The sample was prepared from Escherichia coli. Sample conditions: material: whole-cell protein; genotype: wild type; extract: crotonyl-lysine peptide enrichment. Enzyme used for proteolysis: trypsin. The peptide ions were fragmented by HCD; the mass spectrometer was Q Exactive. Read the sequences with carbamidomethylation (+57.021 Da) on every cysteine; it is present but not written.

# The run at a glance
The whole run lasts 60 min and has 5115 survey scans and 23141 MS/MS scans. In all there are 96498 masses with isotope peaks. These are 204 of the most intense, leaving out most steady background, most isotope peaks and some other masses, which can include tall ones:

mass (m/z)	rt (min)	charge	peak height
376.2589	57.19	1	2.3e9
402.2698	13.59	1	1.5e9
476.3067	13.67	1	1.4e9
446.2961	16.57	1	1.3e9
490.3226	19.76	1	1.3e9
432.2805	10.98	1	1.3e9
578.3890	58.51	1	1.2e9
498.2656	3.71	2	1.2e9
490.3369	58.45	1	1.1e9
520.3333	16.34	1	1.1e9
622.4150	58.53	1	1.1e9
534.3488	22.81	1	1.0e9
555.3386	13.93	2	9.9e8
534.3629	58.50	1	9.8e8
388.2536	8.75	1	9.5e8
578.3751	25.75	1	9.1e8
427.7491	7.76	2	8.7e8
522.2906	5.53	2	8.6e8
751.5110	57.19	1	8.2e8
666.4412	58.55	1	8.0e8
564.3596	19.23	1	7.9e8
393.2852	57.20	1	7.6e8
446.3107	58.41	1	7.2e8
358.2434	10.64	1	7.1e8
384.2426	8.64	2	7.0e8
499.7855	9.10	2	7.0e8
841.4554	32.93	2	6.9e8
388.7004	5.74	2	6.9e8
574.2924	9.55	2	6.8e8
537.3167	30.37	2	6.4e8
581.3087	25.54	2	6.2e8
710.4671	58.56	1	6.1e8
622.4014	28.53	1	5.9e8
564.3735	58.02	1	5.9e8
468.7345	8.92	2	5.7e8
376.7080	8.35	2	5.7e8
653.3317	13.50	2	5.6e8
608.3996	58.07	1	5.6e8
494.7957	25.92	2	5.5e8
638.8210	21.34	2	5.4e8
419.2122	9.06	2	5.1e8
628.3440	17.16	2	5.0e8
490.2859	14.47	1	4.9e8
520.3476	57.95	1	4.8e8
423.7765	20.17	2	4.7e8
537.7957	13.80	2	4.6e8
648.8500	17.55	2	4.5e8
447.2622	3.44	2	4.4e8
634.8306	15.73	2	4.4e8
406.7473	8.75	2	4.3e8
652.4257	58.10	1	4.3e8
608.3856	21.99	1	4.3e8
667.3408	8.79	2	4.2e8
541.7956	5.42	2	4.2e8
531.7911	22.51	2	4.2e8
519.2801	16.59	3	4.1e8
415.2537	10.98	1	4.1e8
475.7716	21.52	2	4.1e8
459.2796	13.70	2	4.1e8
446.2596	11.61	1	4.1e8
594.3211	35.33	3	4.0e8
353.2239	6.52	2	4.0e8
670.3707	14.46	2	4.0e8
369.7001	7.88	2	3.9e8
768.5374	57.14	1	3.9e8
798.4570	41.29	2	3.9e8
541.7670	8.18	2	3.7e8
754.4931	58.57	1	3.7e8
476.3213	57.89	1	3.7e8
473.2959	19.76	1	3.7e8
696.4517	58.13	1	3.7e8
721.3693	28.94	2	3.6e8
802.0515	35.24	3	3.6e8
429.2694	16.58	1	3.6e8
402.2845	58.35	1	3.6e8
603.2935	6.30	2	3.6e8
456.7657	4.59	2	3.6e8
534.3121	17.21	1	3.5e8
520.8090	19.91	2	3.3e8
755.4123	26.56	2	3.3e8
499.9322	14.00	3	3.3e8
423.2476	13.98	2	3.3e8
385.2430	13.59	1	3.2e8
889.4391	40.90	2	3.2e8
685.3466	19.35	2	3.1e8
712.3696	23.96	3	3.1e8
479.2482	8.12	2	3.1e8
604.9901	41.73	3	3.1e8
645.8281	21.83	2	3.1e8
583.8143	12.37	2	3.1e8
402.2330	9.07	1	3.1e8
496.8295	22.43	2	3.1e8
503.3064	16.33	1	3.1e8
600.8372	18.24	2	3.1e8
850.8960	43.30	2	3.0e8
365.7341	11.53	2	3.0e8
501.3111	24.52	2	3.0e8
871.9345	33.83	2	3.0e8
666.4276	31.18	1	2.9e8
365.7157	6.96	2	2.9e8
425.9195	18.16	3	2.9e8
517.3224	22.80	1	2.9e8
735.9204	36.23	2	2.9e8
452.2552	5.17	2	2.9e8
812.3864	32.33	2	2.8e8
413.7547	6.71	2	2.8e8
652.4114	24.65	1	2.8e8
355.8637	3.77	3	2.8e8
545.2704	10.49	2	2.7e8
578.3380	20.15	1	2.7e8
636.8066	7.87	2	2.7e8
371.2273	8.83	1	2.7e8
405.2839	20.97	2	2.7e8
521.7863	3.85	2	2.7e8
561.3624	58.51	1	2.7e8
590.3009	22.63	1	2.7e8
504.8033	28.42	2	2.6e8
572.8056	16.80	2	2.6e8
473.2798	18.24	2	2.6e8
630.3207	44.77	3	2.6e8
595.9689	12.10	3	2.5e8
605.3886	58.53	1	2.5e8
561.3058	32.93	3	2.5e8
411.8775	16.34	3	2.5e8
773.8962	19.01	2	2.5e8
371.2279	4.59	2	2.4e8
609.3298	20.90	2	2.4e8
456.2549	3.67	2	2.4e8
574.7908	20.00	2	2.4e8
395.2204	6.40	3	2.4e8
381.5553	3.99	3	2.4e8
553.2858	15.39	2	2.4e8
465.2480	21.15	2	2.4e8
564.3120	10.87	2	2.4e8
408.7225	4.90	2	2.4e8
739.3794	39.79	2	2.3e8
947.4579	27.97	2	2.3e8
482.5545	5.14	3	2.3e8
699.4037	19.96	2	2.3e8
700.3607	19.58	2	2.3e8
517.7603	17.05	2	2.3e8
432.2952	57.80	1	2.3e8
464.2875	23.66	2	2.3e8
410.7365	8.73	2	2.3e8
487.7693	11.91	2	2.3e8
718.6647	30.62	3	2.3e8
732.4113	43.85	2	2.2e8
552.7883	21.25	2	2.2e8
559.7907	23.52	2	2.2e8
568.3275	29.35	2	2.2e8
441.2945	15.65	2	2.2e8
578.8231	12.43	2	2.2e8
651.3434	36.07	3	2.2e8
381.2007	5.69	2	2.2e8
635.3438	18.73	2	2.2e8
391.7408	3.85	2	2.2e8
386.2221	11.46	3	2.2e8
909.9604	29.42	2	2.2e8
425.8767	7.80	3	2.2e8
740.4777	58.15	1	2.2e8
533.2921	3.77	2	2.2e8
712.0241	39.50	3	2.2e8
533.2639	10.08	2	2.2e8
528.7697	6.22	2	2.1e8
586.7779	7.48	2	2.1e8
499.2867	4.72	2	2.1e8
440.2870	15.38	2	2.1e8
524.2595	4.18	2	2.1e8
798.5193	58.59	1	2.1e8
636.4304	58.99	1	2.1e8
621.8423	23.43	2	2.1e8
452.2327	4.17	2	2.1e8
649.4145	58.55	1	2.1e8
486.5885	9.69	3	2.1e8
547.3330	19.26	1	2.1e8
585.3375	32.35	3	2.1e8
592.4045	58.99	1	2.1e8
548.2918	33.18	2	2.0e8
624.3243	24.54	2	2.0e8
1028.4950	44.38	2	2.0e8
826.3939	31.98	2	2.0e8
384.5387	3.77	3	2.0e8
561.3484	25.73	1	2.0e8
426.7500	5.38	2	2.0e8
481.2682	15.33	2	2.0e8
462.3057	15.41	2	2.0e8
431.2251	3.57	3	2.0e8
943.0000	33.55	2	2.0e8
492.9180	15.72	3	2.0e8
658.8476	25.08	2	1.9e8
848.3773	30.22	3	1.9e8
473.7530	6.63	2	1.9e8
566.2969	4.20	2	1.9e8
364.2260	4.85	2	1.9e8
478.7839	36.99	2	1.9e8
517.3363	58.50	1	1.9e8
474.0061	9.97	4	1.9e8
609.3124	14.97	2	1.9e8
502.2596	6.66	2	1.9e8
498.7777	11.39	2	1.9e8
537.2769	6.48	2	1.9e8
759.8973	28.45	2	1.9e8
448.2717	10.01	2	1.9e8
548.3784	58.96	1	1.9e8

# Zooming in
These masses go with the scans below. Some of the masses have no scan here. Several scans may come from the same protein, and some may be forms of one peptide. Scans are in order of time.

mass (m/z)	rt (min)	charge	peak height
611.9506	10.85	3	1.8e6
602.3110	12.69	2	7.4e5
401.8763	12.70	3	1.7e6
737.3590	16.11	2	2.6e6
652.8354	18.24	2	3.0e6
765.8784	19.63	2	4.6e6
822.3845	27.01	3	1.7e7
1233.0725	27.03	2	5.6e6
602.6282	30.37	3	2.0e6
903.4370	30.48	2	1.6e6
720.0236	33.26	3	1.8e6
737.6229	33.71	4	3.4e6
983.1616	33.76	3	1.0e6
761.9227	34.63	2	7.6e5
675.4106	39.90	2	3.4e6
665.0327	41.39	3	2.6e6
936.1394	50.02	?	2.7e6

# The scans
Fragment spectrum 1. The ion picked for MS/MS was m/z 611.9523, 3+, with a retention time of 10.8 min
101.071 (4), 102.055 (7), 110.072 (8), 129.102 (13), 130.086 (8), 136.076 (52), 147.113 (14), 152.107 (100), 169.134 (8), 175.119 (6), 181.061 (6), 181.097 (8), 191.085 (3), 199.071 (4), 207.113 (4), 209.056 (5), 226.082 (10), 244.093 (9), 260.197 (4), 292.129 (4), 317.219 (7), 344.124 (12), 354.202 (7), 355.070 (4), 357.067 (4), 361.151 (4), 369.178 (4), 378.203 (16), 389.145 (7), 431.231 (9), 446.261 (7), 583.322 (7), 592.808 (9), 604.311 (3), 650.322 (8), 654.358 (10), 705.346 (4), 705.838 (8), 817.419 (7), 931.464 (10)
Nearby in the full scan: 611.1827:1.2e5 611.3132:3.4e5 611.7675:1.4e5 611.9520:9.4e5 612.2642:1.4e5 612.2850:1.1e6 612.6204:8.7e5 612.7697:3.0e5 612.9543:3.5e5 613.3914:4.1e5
Plausible peptides:
- ENYQN(+0.98)GK(+68.03)NYAHEGLK (very likely, 90%)
Source protein: N-acetylneuraminate epimerase (nanM, P39371)
Explained peaks:
y1+: 147.113
y2+: 260.197
y3+: 317.219
y4+: 446.261
y5+: 583.322
y6+: 654.358
y7+: 817.419
y8+: 931.464
y10++: 592.808
y11++: 650.322
b2+: 244.093
y1-H2O+: 129.102
y1-NH3+: 130.086
y12-H2O++: 705.346
y12-NH3++: 705.838
b2-H2O+: 226.082
b3-H2O+: 389.145
a1+: 102.055
int. YQ: 292.129
int. N(+0.98)GK(+68.03): 369.178
Imm-Q: 101.071
Imm-H: 110.072
Imm-Y: 136.076

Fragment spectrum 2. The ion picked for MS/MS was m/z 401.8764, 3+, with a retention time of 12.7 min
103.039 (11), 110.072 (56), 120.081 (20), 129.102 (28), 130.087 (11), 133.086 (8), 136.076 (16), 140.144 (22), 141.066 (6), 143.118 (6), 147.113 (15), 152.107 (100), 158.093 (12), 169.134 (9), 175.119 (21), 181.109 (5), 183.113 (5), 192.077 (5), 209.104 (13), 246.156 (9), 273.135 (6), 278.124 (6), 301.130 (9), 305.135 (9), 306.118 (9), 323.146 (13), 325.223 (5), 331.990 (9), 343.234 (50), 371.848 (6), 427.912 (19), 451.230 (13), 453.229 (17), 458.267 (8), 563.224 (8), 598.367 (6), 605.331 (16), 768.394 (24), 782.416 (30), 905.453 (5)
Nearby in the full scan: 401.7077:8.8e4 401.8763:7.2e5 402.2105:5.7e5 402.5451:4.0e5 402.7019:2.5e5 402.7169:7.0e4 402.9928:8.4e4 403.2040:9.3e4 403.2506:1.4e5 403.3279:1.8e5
Plausible peptides:
- INAHYFDK(+68.03)K (near certain, 99%)
Source protein: N-acetylneuraminate epimerase (nanM, P39371)
Explained peaks:
y1+: 147.113
y2+: 343.234
y4+: 605.331
y5+: 768.394
y6+: 905.453
y6++: 453.229
y1-H2O+: 129.102
y1-NH3+: 130.087
y2-H2O+: 325.223
int. NAH: 323.146
int. HYFD: 563.224
Imm-H: 110.072
Imm-F: 120.081
Imm-Y: 136.076

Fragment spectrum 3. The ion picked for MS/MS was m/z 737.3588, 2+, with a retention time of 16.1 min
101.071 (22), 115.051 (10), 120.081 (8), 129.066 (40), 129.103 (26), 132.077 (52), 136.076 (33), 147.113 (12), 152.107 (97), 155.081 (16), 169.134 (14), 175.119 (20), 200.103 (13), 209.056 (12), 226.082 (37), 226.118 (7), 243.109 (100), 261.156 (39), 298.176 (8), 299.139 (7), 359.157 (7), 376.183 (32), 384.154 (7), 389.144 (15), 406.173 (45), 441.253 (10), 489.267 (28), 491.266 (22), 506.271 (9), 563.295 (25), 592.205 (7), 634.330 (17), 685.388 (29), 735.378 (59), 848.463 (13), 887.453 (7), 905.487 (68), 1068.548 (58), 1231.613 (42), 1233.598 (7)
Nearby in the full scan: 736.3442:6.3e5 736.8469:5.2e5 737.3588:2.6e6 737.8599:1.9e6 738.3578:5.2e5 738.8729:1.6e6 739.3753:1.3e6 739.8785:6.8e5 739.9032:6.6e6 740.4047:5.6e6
Plausible peptides:
- NQYYGITAGPAYR (near certain, 99%)
Source protein: Outer membrane protein X (ompX, P0A919)
Explained peaks:
y1+: 175.119
y4+: 506.271
y5+: 563.295
y6+: 634.330
y7+: 735.378
y8+: 848.463
y9+: 905.487
y10+: 1068.548
y11+: 1231.613
b2+: 243.109
b3+: 406.173
b2-NH3+: 226.082
b3-NH3+: 389.144
int. AG: 129.066
int. GP: 155.081
int. AGP: 226.118
int. YYG: 384.154
Imm-Q: 101.071
Imm-Y: 136.076

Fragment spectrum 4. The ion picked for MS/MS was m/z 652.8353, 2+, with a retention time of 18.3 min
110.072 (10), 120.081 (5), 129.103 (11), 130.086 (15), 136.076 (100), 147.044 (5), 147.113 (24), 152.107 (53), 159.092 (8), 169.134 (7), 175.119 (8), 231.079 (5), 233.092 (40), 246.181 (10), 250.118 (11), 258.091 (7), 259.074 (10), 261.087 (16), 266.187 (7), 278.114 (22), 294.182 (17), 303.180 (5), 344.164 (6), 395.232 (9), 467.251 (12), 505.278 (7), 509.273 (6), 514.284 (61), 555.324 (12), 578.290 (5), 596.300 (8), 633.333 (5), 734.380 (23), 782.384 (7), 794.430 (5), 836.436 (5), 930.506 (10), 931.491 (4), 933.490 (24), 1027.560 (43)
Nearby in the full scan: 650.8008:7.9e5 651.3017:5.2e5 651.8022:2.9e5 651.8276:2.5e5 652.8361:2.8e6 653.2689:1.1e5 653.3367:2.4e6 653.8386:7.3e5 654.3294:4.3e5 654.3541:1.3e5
Plausible peptides:
- YNPK(+68.03)TNSWVK (near certain, 99%)
Source protein: N-acetylneuraminate epimerase (nanM, P39371)
Explained peaks:
y1+: 147.113
y2+: 246.181
y5+: 633.333
y6+: 734.380
y7+: 930.506
y8+: 1027.560
y8++: 514.284
b2+: 278.114
y1-H2O+: 129.103
y1-NH3+: 130.086
y8-H2O++: 505.278
b2-NH3+: 261.087
a2+: 250.118
int. PK(+68.03)-CO: 266.187
int. PK(+68.03): 294.182
int. PK(+68.03)T: 395.232
int. NPK(+68.03)T: 509.273
int. PK(+68.03)TNS: 596.300
int. PK(+68.03)TNSW: 782.384
Imm-Y: 136.076
Imm-W: 159.092

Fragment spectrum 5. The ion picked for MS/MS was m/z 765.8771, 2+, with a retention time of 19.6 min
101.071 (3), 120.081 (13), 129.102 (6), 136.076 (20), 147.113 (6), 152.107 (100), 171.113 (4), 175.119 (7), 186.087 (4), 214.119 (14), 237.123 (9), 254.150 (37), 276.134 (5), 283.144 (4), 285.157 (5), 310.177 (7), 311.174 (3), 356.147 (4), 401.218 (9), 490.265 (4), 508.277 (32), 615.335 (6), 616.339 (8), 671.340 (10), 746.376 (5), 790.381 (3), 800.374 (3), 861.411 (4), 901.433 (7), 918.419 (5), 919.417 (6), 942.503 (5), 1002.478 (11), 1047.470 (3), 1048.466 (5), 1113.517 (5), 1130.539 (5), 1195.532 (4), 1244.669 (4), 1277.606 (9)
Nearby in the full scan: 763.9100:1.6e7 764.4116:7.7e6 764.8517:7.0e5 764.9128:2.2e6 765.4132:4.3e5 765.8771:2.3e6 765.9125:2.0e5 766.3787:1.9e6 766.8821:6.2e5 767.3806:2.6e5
Plausible peptides:
- GK(+68.03)FQTTEYPTYK (very likely, 90%)
Source protein: Outer membrane protein X (ompX, P0A919)
Explained peaks:
y1+: 147.113
y2+: 310.177
y4+: 508.277
y5+: 671.340
y7+: 901.433
y8+: 1002.478
y9+: 1130.539
y10+: 1277.606
b2+: 254.150
b3+: 401.218
y1-H2O+: 129.102
y4-H2O+: 490.265
y9-NH3+: 1113.517
b2-NH3+: 237.123
int. FQ: 276.134
Imm-Q: 101.071
Imm-F: 120.081
Imm-Y: 136.076

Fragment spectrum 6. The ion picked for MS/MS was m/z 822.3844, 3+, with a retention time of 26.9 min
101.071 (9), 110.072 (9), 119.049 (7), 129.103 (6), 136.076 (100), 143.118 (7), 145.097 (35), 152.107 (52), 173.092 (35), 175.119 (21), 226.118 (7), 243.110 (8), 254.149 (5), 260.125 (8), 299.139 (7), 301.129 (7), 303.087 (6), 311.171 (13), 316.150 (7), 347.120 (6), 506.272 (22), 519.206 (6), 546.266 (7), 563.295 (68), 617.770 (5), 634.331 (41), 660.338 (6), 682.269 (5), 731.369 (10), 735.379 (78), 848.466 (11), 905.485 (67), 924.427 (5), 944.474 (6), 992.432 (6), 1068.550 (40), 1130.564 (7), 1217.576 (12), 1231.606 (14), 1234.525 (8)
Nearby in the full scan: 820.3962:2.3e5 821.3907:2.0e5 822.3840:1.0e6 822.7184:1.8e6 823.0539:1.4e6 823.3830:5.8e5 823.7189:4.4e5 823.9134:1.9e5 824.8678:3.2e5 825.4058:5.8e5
Compared with scan 3, the neutral mass is about 991.43 Da heavier. The peaks in common include that scan's y4+, y5+, y6+, y7+, y8+, y9+, y10+ and y11+. Shifted by that mass: scan 3's b2+ to 1234.525 (b11+ here).
Plausible peptides:
- TASSGDYNK(+68.03)NQYYGITAGPAYR (near certain, 99%)
Source protein: Outer membrane protein X (ompX, P0A919)
Explained peaks:
y1+: 175.119
y4+: 506.272
y5+: 563.295
y6+: 634.331
y7+: 735.379
y8+: 848.466
y9+: 905.485
y10+: 1068.550
y11+: 1231.606
b2+: 173.092
b3+: 260.125
b6+: 519.206
b7+: 682.269
b9+: 992.432
b11+: 1234.525
b11++: 617.770
y5-NH3+: 546.266
a2+: 145.097
int. AGP: 226.118
int. NQ: 243.110
int. NK(+68.03): 311.171
int. SSGD: 347.120
Imm-Q: 101.071
Imm-Y: 136.076

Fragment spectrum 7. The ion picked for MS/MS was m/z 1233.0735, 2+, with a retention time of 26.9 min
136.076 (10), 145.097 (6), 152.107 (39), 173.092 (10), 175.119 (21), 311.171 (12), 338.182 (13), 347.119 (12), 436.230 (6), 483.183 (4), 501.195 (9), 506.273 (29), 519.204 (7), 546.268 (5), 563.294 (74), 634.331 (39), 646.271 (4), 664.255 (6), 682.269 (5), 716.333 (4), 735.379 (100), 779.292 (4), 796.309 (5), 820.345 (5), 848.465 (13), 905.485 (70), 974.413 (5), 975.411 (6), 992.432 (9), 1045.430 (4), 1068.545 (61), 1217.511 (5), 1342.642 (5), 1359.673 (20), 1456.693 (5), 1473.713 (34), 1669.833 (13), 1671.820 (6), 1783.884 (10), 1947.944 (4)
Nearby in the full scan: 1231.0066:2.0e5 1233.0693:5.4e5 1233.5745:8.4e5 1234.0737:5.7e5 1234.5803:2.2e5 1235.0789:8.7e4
Same neutral mass as scan 6, at another charge and at about the same time. Shared peaks include scan 6's y1+, y4+, y5+, y6+, y7+, y8+, y9+ and y10+.
Plausible peptides:
- TASSGDYNK(+68.03)NQYYGITAGPAYR (near certain, 99%)
Source protein: Outer membrane protein X (ompX, P0A919)
Explained peaks:
y1+: 175.119
y2+: 338.182
y4+: 506.273
y5+: 563.294
y6+: 634.331
y7+: 735.379
y8+: 848.465
y9+: 905.485
y10+: 1068.545
y12+: 1359.673
y13+: 1473.713
y14+: 1669.833
y15+: 1783.884
b2+: 173.092
b6+: 519.204
b7+: 682.269
b8+: 796.309
b9+: 992.432
y5-NH3+: 546.268
y12-NH3+: 1342.642
y13-NH3+: 1456.693
b6-H2O+: 501.195
b7-H2O+: 664.255
b8-NH3+: 779.292
b9-NH3+: 975.411
b11-NH3+: 1217.511
a2+: 145.097
int. NK(+68.03): 311.171
int. SSGD: 347.119
Imm-Y: 136.076

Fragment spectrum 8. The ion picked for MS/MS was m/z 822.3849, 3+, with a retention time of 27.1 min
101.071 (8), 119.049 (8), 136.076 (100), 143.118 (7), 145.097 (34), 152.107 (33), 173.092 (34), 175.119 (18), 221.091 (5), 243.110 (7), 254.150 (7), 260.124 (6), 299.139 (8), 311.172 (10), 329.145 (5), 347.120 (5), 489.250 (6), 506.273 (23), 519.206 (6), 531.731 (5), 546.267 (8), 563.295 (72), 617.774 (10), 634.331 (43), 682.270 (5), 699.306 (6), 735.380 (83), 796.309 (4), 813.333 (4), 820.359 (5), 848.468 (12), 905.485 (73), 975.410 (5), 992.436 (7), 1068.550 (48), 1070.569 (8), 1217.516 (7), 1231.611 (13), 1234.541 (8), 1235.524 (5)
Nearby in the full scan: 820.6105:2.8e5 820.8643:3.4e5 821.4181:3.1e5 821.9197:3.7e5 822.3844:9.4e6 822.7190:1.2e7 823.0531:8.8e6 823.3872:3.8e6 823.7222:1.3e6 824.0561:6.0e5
Same neutral mass as scan 7, at another charge and at about the same time. The peaks in common include scan 7's y1+, y4+, y5+, y6+, y7+, y8+, y9+ and y10+.
Plausible peptides:
- TASSGDYNK(+68.03)NQYYGITAGPAYR (near certain, 99%)
Source protein: Outer membrane protein X (ompX, P0A919)
Explained peaks:
y1+: 175.119
y4+: 506.273
y5+: 563.295
y6+: 634.331
y7+: 735.380
y8+: 848.468
y9+: 905.485
y10+: 1068.550
y11+: 1231.611
b2+: 173.092
b3+: 260.124
b6+: 519.206
b7+: 682.270
b8+: 796.309
b9+: 992.436
b11+: 1234.541
b11++: 617.774
b12++: 699.306
y4-NH3+: 489.250
y5-NH3+: 546.267
b4-H2O+: 329.145
b9-NH3+: 975.410
b11-NH3+: 1217.516
a2+: 145.097
int. YG: 221.091
int. NQ: 243.110
int. NK(+68.03): 311.172
int. SSGD: 347.120
Imm-Q: 101.071
Imm-Y: 136.076

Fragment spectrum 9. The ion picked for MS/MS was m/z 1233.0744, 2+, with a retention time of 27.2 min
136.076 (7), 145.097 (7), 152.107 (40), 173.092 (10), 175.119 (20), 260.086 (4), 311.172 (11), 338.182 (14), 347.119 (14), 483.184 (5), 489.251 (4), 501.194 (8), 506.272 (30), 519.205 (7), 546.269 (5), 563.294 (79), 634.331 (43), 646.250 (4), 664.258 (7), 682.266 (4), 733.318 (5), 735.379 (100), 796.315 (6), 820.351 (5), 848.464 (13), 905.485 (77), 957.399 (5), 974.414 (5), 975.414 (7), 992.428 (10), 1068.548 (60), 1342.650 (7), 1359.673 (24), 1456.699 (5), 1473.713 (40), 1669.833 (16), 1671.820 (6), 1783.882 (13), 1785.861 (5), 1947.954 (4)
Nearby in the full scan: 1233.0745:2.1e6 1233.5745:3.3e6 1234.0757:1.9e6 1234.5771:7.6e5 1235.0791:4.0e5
Same neutral mass as scan 8, at another charge and at about the same time. Shared peaks include that scan's y1+, y4+, y5+, y6+, y7+, y8+, y9+ and y10+.
Plausible peptides:
- TASSGDYNK(+68.03)NQYYGITAGPAYR (near certain, 99%)
Source protein: Outer membrane protein X (ompX, P0A919)
Explained peaks:
y1+: 175.119
y2+: 338.182
y4+: 506.272
y5+: 563.294
y6+: 634.331
y7+: 735.379
y8+: 848.464
y9+: 905.485
y10+: 1068.548
y12+: 1359.673
y13+: 1473.713
y14+: 1669.833
y15+: 1783.882
b2+: 173.092
b6+: 519.205
b7+: 682.266
b8+: 796.315
b9+: 992.428
y4-NH3+: 489.251
y5-NH3+: 546.269
y12-NH3+: 1342.650
y13-NH3+: 1456.699
b6-H2O+: 501.194
b7-H2O+: 664.258
b9-H2O+: 974.414
b9-NH3+: 975.414
a2+: 145.097
int. SGD: 260.086
int. NK(+68.03): 311.172
int. SSGD: 347.119
Imm-Y: 136.076

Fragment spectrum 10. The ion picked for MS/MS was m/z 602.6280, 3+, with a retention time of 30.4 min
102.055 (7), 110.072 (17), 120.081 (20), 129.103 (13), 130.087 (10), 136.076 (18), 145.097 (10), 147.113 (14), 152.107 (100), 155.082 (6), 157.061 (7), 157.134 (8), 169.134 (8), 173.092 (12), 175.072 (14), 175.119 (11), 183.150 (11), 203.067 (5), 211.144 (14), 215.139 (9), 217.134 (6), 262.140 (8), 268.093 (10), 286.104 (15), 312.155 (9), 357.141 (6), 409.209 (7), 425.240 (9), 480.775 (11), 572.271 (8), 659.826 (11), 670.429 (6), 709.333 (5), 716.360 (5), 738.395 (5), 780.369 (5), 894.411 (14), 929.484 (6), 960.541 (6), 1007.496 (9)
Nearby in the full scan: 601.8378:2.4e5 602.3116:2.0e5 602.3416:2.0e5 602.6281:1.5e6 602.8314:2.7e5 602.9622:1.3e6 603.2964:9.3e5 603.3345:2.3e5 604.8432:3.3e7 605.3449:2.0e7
Plausible peptides:
- DSTAIDK(+68.03)INAHYFDK (near certain, 99%)
Source protein: N-acetylneuraminate epimerase (nanM, P39371)
Explained peaks:
y1+: 147.113
y2+: 262.140
y3+: 409.209
y4+: 572.271
y5+: 709.333
y6+: 780.369
y7+: 894.411
y8+: 1007.496
y10++: 659.826
b2+: 203.067
y1-H2O+: 129.103
y1-NH3+: 130.087
b3-H2O+: 286.104
b4-H2O+: 357.141
a2+: 175.072
int. TA-CO: 145.097
int. TA-H2O: 155.082
int. TA: 173.092
int. DK(+68.03): 312.155
int. IDK(+68.03): 425.240
Imm-H: 110.072
Imm-F: 120.081
Imm-Y: 136.076

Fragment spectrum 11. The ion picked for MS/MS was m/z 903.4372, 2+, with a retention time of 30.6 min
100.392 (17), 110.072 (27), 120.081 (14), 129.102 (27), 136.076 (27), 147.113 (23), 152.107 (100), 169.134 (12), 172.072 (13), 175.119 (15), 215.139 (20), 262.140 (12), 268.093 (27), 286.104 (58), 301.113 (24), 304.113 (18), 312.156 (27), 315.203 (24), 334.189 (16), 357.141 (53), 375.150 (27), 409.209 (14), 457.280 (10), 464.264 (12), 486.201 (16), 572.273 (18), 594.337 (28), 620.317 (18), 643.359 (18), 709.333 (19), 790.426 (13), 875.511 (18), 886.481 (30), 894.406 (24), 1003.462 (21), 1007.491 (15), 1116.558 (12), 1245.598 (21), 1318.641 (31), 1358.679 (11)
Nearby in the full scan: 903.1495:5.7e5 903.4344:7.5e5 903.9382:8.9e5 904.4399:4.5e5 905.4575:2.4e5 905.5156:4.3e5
The same neutral mass as scan 10, in a different charge state and at about the same time. Recurring here: that scan's y1+, y2+, y3+, y4+, y5+, y7+ and y8+.
Plausible peptides:
- DSTAIDK(+68.03)INAHYFDK (near certain, 99%)
Source protein: N-acetylneuraminate epimerase (nanM, P39371)
Explained peaks:
y1+: 147.113
y2+: 262.140
y3+: 409.209
y4+: 572.273
y5+: 709.333
y7+: 894.406
y8+: 1007.491
y10+: 1318.641
b3+: 304.113
b4+: 375.150
y1-H2O+: 129.102
b3-H2O+: 286.104
b4-H2O+: 357.141
int. DK(+68.03): 312.156
Imm-H: 110.072
Imm-F: 120.081
Imm-Y: 136.076

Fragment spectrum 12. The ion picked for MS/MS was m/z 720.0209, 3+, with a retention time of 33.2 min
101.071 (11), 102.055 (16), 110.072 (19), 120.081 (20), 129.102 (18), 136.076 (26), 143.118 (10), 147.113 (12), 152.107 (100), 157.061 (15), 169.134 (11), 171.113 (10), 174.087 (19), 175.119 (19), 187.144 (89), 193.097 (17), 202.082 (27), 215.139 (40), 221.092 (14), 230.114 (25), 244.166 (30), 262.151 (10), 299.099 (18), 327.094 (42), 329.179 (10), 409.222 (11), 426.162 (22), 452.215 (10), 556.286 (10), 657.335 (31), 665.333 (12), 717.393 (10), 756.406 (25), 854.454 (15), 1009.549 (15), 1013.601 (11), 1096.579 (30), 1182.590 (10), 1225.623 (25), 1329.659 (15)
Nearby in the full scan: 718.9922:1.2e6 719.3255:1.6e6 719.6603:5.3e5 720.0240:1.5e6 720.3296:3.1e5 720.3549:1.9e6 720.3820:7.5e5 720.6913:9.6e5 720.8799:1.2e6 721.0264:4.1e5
Plausible peptides:
- NSEGLTQVFNDVHK(+68.03)YNPK (very likely, 90%)
Source protein: N-acetylneuraminate epimerase (nanM, P39371)
Explained peaks:
y1+: 147.113
y2+: 244.166
y5+: 717.393
y6+: 854.454
y9+: 1182.590
y10+: 1329.659
y10++: 665.333
b2+: 202.082
y1-H2O+: 129.102
a2+: 174.087
int. TQV: 329.179
Imm-Q: 101.071
Imm-E: 102.055
Imm-H: 110.072
Imm-F: 120.081
Imm-Y: 136.076

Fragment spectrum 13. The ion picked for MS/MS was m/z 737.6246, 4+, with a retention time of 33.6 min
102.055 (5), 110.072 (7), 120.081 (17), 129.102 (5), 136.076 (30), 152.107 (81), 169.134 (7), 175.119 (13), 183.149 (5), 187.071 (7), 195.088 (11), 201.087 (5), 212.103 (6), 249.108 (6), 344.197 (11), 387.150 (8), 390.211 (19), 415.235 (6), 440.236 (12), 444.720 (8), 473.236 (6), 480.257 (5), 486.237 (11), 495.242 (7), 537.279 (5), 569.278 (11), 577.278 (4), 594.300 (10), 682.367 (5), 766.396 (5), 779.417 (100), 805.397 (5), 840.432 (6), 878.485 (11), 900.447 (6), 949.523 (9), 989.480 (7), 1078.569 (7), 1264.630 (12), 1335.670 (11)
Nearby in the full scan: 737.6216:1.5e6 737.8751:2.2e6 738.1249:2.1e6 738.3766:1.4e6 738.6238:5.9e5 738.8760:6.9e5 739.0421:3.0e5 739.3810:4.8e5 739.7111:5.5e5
Plausible peptides:
- GHATLGGPNTTYVFK(+68.03)AGEEAVPLEAGHR (near certain, 99%)
Source protein: Peptidase E (pepE, P0A7C7)
Explained peaks:
y1+: 175.119
y4+: 440.236
y5+: 569.278
y6+: 682.367
y7+: 779.417
y7++: 390.211
y8+: 878.485
y9+: 949.523
y10+: 1078.569
y12+: 1264.630
y13+: 1335.670
y14++: 766.396
b2+: 195.088
b5+: 480.257
b6+: 537.279
b7+: 594.300
b9+: 805.397
b10-H2O++: 444.720
b11-H2O+: 989.480
b11-H2O++: 495.242
int. GE: 187.071
int. EA: 201.087
int. PN: 212.103
int. FK(+68.03): 344.197
int. AGEE: 387.150
int. FK(+68.03)A: 415.235
Imm-E: 102.055
Imm-H: 110.072
Imm-F: 120.081
Imm-Y: 136.076

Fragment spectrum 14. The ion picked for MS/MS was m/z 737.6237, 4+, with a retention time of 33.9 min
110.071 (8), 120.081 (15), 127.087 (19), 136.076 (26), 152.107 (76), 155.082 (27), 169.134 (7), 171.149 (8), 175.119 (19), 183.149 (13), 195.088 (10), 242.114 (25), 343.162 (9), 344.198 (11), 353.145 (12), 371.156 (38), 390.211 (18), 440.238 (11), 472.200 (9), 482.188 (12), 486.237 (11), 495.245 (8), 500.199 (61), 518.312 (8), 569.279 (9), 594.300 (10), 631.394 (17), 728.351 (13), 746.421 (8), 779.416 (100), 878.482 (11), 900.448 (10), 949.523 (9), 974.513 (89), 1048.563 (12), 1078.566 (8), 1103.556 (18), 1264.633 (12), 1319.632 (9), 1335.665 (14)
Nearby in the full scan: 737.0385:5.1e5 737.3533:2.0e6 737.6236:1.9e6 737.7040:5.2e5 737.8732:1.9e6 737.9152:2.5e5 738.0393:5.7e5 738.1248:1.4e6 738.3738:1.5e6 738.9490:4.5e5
Same precursor as scan 13 and at about the same time. The peaks in common include that scan's y5+, y7+, y7++, y8+, y9+, y10+, y12+ and y13+.
Plausible peptides:
- GHATLGGPNTTYVFK(+68.03)AGEEAVPLEAGHR (very likely, 90%)
Source protein: Peptidase E (pepE, P0A7C7)
Explained peaks:
y1+: 175.119
y4+: 440.238
y5+: 569.279
y7+: 779.416
y7++: 390.211
y8+: 878.482
y9+: 949.523
y10+: 1078.566
y12+: 1264.633
y13+: 1335.665
b2+: 195.088
b7+: 594.300
b11-H2O++: 495.245
Imm-H: 110.071
Imm-F: 120.081
Imm-Y: 136.076

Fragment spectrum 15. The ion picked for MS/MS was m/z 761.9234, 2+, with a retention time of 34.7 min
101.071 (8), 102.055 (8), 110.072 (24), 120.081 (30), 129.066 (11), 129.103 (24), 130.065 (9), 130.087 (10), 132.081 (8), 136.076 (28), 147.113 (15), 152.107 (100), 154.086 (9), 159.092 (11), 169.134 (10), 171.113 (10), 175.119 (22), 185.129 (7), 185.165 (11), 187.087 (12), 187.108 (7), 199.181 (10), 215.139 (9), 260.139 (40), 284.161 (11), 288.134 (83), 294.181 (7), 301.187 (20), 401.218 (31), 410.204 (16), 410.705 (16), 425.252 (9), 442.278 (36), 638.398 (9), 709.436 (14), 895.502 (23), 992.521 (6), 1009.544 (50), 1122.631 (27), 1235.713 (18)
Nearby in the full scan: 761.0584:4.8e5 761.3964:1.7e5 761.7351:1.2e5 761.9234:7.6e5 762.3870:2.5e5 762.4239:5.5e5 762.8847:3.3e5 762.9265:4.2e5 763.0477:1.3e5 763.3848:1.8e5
Plausible peptides:
- TWLINGEAK(+68.03)PGLR (near certain, 99%)
Source protein: N-acetylneuraminate epimerase (nanM, P39371)
Explained peaks:
y1+: 175.119
y4+: 442.278
y5+: 638.398
y6+: 709.436
y8+: 895.502
y9+: 1009.544
y10+: 1122.631
y11+: 1235.713
b2+: 288.134
b3+: 401.218
y4-NH3+: 425.252
y9-NH3+: 992.521
a2+: 260.139
int. GL: 171.113
int. K(+68.03)P: 294.181
Imm-E: 102.055
Imm-W: 159.092

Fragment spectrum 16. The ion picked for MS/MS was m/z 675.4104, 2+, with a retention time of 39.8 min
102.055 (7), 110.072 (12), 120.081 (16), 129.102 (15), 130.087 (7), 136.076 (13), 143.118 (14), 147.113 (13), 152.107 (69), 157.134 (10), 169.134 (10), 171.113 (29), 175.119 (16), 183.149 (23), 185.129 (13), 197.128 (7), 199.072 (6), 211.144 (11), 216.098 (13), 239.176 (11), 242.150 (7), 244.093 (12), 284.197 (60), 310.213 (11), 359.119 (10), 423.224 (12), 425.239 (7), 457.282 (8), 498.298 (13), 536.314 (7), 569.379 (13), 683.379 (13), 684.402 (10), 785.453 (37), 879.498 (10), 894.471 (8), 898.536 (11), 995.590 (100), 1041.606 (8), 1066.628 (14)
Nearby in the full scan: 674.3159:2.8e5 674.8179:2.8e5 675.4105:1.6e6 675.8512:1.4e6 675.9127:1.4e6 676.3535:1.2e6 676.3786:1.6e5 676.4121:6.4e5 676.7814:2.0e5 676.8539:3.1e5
Plausible peptides:
- GLLAPITDVVK(+68.03)R (near certain, 99%)
Source protein: Peptidase E (pepE, P0A7C7)
Explained peaks:
y1+: 175.119
y4+: 569.379
y5+: 684.402
y6+: 785.453
y7+: 898.536
y8+: 995.590
y8++: 498.298
y9+: 1066.628
b2+: 171.113
b3+: 284.197
a2+: 143.118
int. LA-CO: 157.134
int. PI-CO: 183.149
int. LA: 185.129
int. PI: 211.144

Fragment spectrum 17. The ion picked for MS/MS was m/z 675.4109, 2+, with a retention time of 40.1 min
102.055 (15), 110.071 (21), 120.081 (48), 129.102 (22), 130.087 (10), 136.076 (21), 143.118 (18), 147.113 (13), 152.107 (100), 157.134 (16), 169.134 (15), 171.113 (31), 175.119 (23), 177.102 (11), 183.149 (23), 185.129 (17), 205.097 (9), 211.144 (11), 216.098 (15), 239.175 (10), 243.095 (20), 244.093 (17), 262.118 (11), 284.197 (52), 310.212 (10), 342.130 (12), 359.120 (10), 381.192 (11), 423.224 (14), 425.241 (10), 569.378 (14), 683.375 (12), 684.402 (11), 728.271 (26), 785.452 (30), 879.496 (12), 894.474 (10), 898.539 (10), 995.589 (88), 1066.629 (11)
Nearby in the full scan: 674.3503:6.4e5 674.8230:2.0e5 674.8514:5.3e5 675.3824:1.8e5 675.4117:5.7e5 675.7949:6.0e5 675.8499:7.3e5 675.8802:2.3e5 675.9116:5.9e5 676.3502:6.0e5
Same precursor as scan 16 and at about the same time. Shared peaks include scan 16's b3+, y1+, y4+, y5+, y6+, y7+, y8+ and y9+.
Plausible peptides:
- GLLAPITDVVK(+68.03)R (near certain, 99%)
Source protein: Peptidase E (pepE, P0A7C7)
Explained peaks:
y1+: 175.119
y4+: 569.378
y5+: 684.402
y6+: 785.452
y7+: 898.539
y8+: 995.589
y9+: 1066.629
b2+: 171.113
b3+: 284.197
a2+: 143.118

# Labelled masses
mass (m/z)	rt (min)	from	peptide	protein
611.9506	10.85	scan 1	ENYQN(+0.98)GK(+68.03)NYAHEGLK	nanM
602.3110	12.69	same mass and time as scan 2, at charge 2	INAHYFDK(+68.03)K	nanM
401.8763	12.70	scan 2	INAHYFDK(+68.03)K	nanM
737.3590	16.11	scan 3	NQYYGITAGPAYR	ompX
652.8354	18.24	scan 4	YNPK(+68.03)TNSWVK	nanM
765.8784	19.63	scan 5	GK(+68.03)FQTTEYPTYK	ompX
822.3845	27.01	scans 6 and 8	TASSGDYNK(+68.03)NQYYGITAGPAYR	ompX
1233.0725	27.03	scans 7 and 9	TASSGDYNK(+68.03)NQYYGITAGPAYR	ompX
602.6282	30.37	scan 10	DSTAIDK(+68.03)INAHYFDK	nanM
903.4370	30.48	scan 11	DSTAIDK(+68.03)INAHYFDK	nanM
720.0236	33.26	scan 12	NSEGLTQVFNDVHK(+68.03)YNPK	nanM
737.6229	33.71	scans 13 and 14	GHATLGGPNTTYVFK(+68.03)AGEEAVPLEAGHR	pepE
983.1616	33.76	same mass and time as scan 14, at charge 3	GHATLGGPNTTYVFK(+68.03)AGEEAVPLEAGHR	pepE
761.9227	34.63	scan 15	TWLINGEAK(+68.03)PGLR	nanM
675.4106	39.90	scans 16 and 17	GLLAPITDVVK(+68.03)R	pepE
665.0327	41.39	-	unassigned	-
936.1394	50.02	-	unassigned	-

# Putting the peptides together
- Scans 1, 2, 4, 10, 11, 12 and 15: 6 peptides of N-acetylneuraminate epimerase (nanM, P39371). These scans cover residues 96-119, 164-179, 222-234 and 287-301 of its 368 residues.
- Scans 3, 5, 6, 7, 8 and 9: 3 peptides of Outer membrane protein X (ompX, P0A919). These scans cover residues 74-95 and 111-122 of its 171 residues.
- Scans 13, 14, 16 and 17: 2 peptides of Peptidase E (pepE, P0A7C7). These scans cover residues 101-112 and 201-228 of its 229 residues.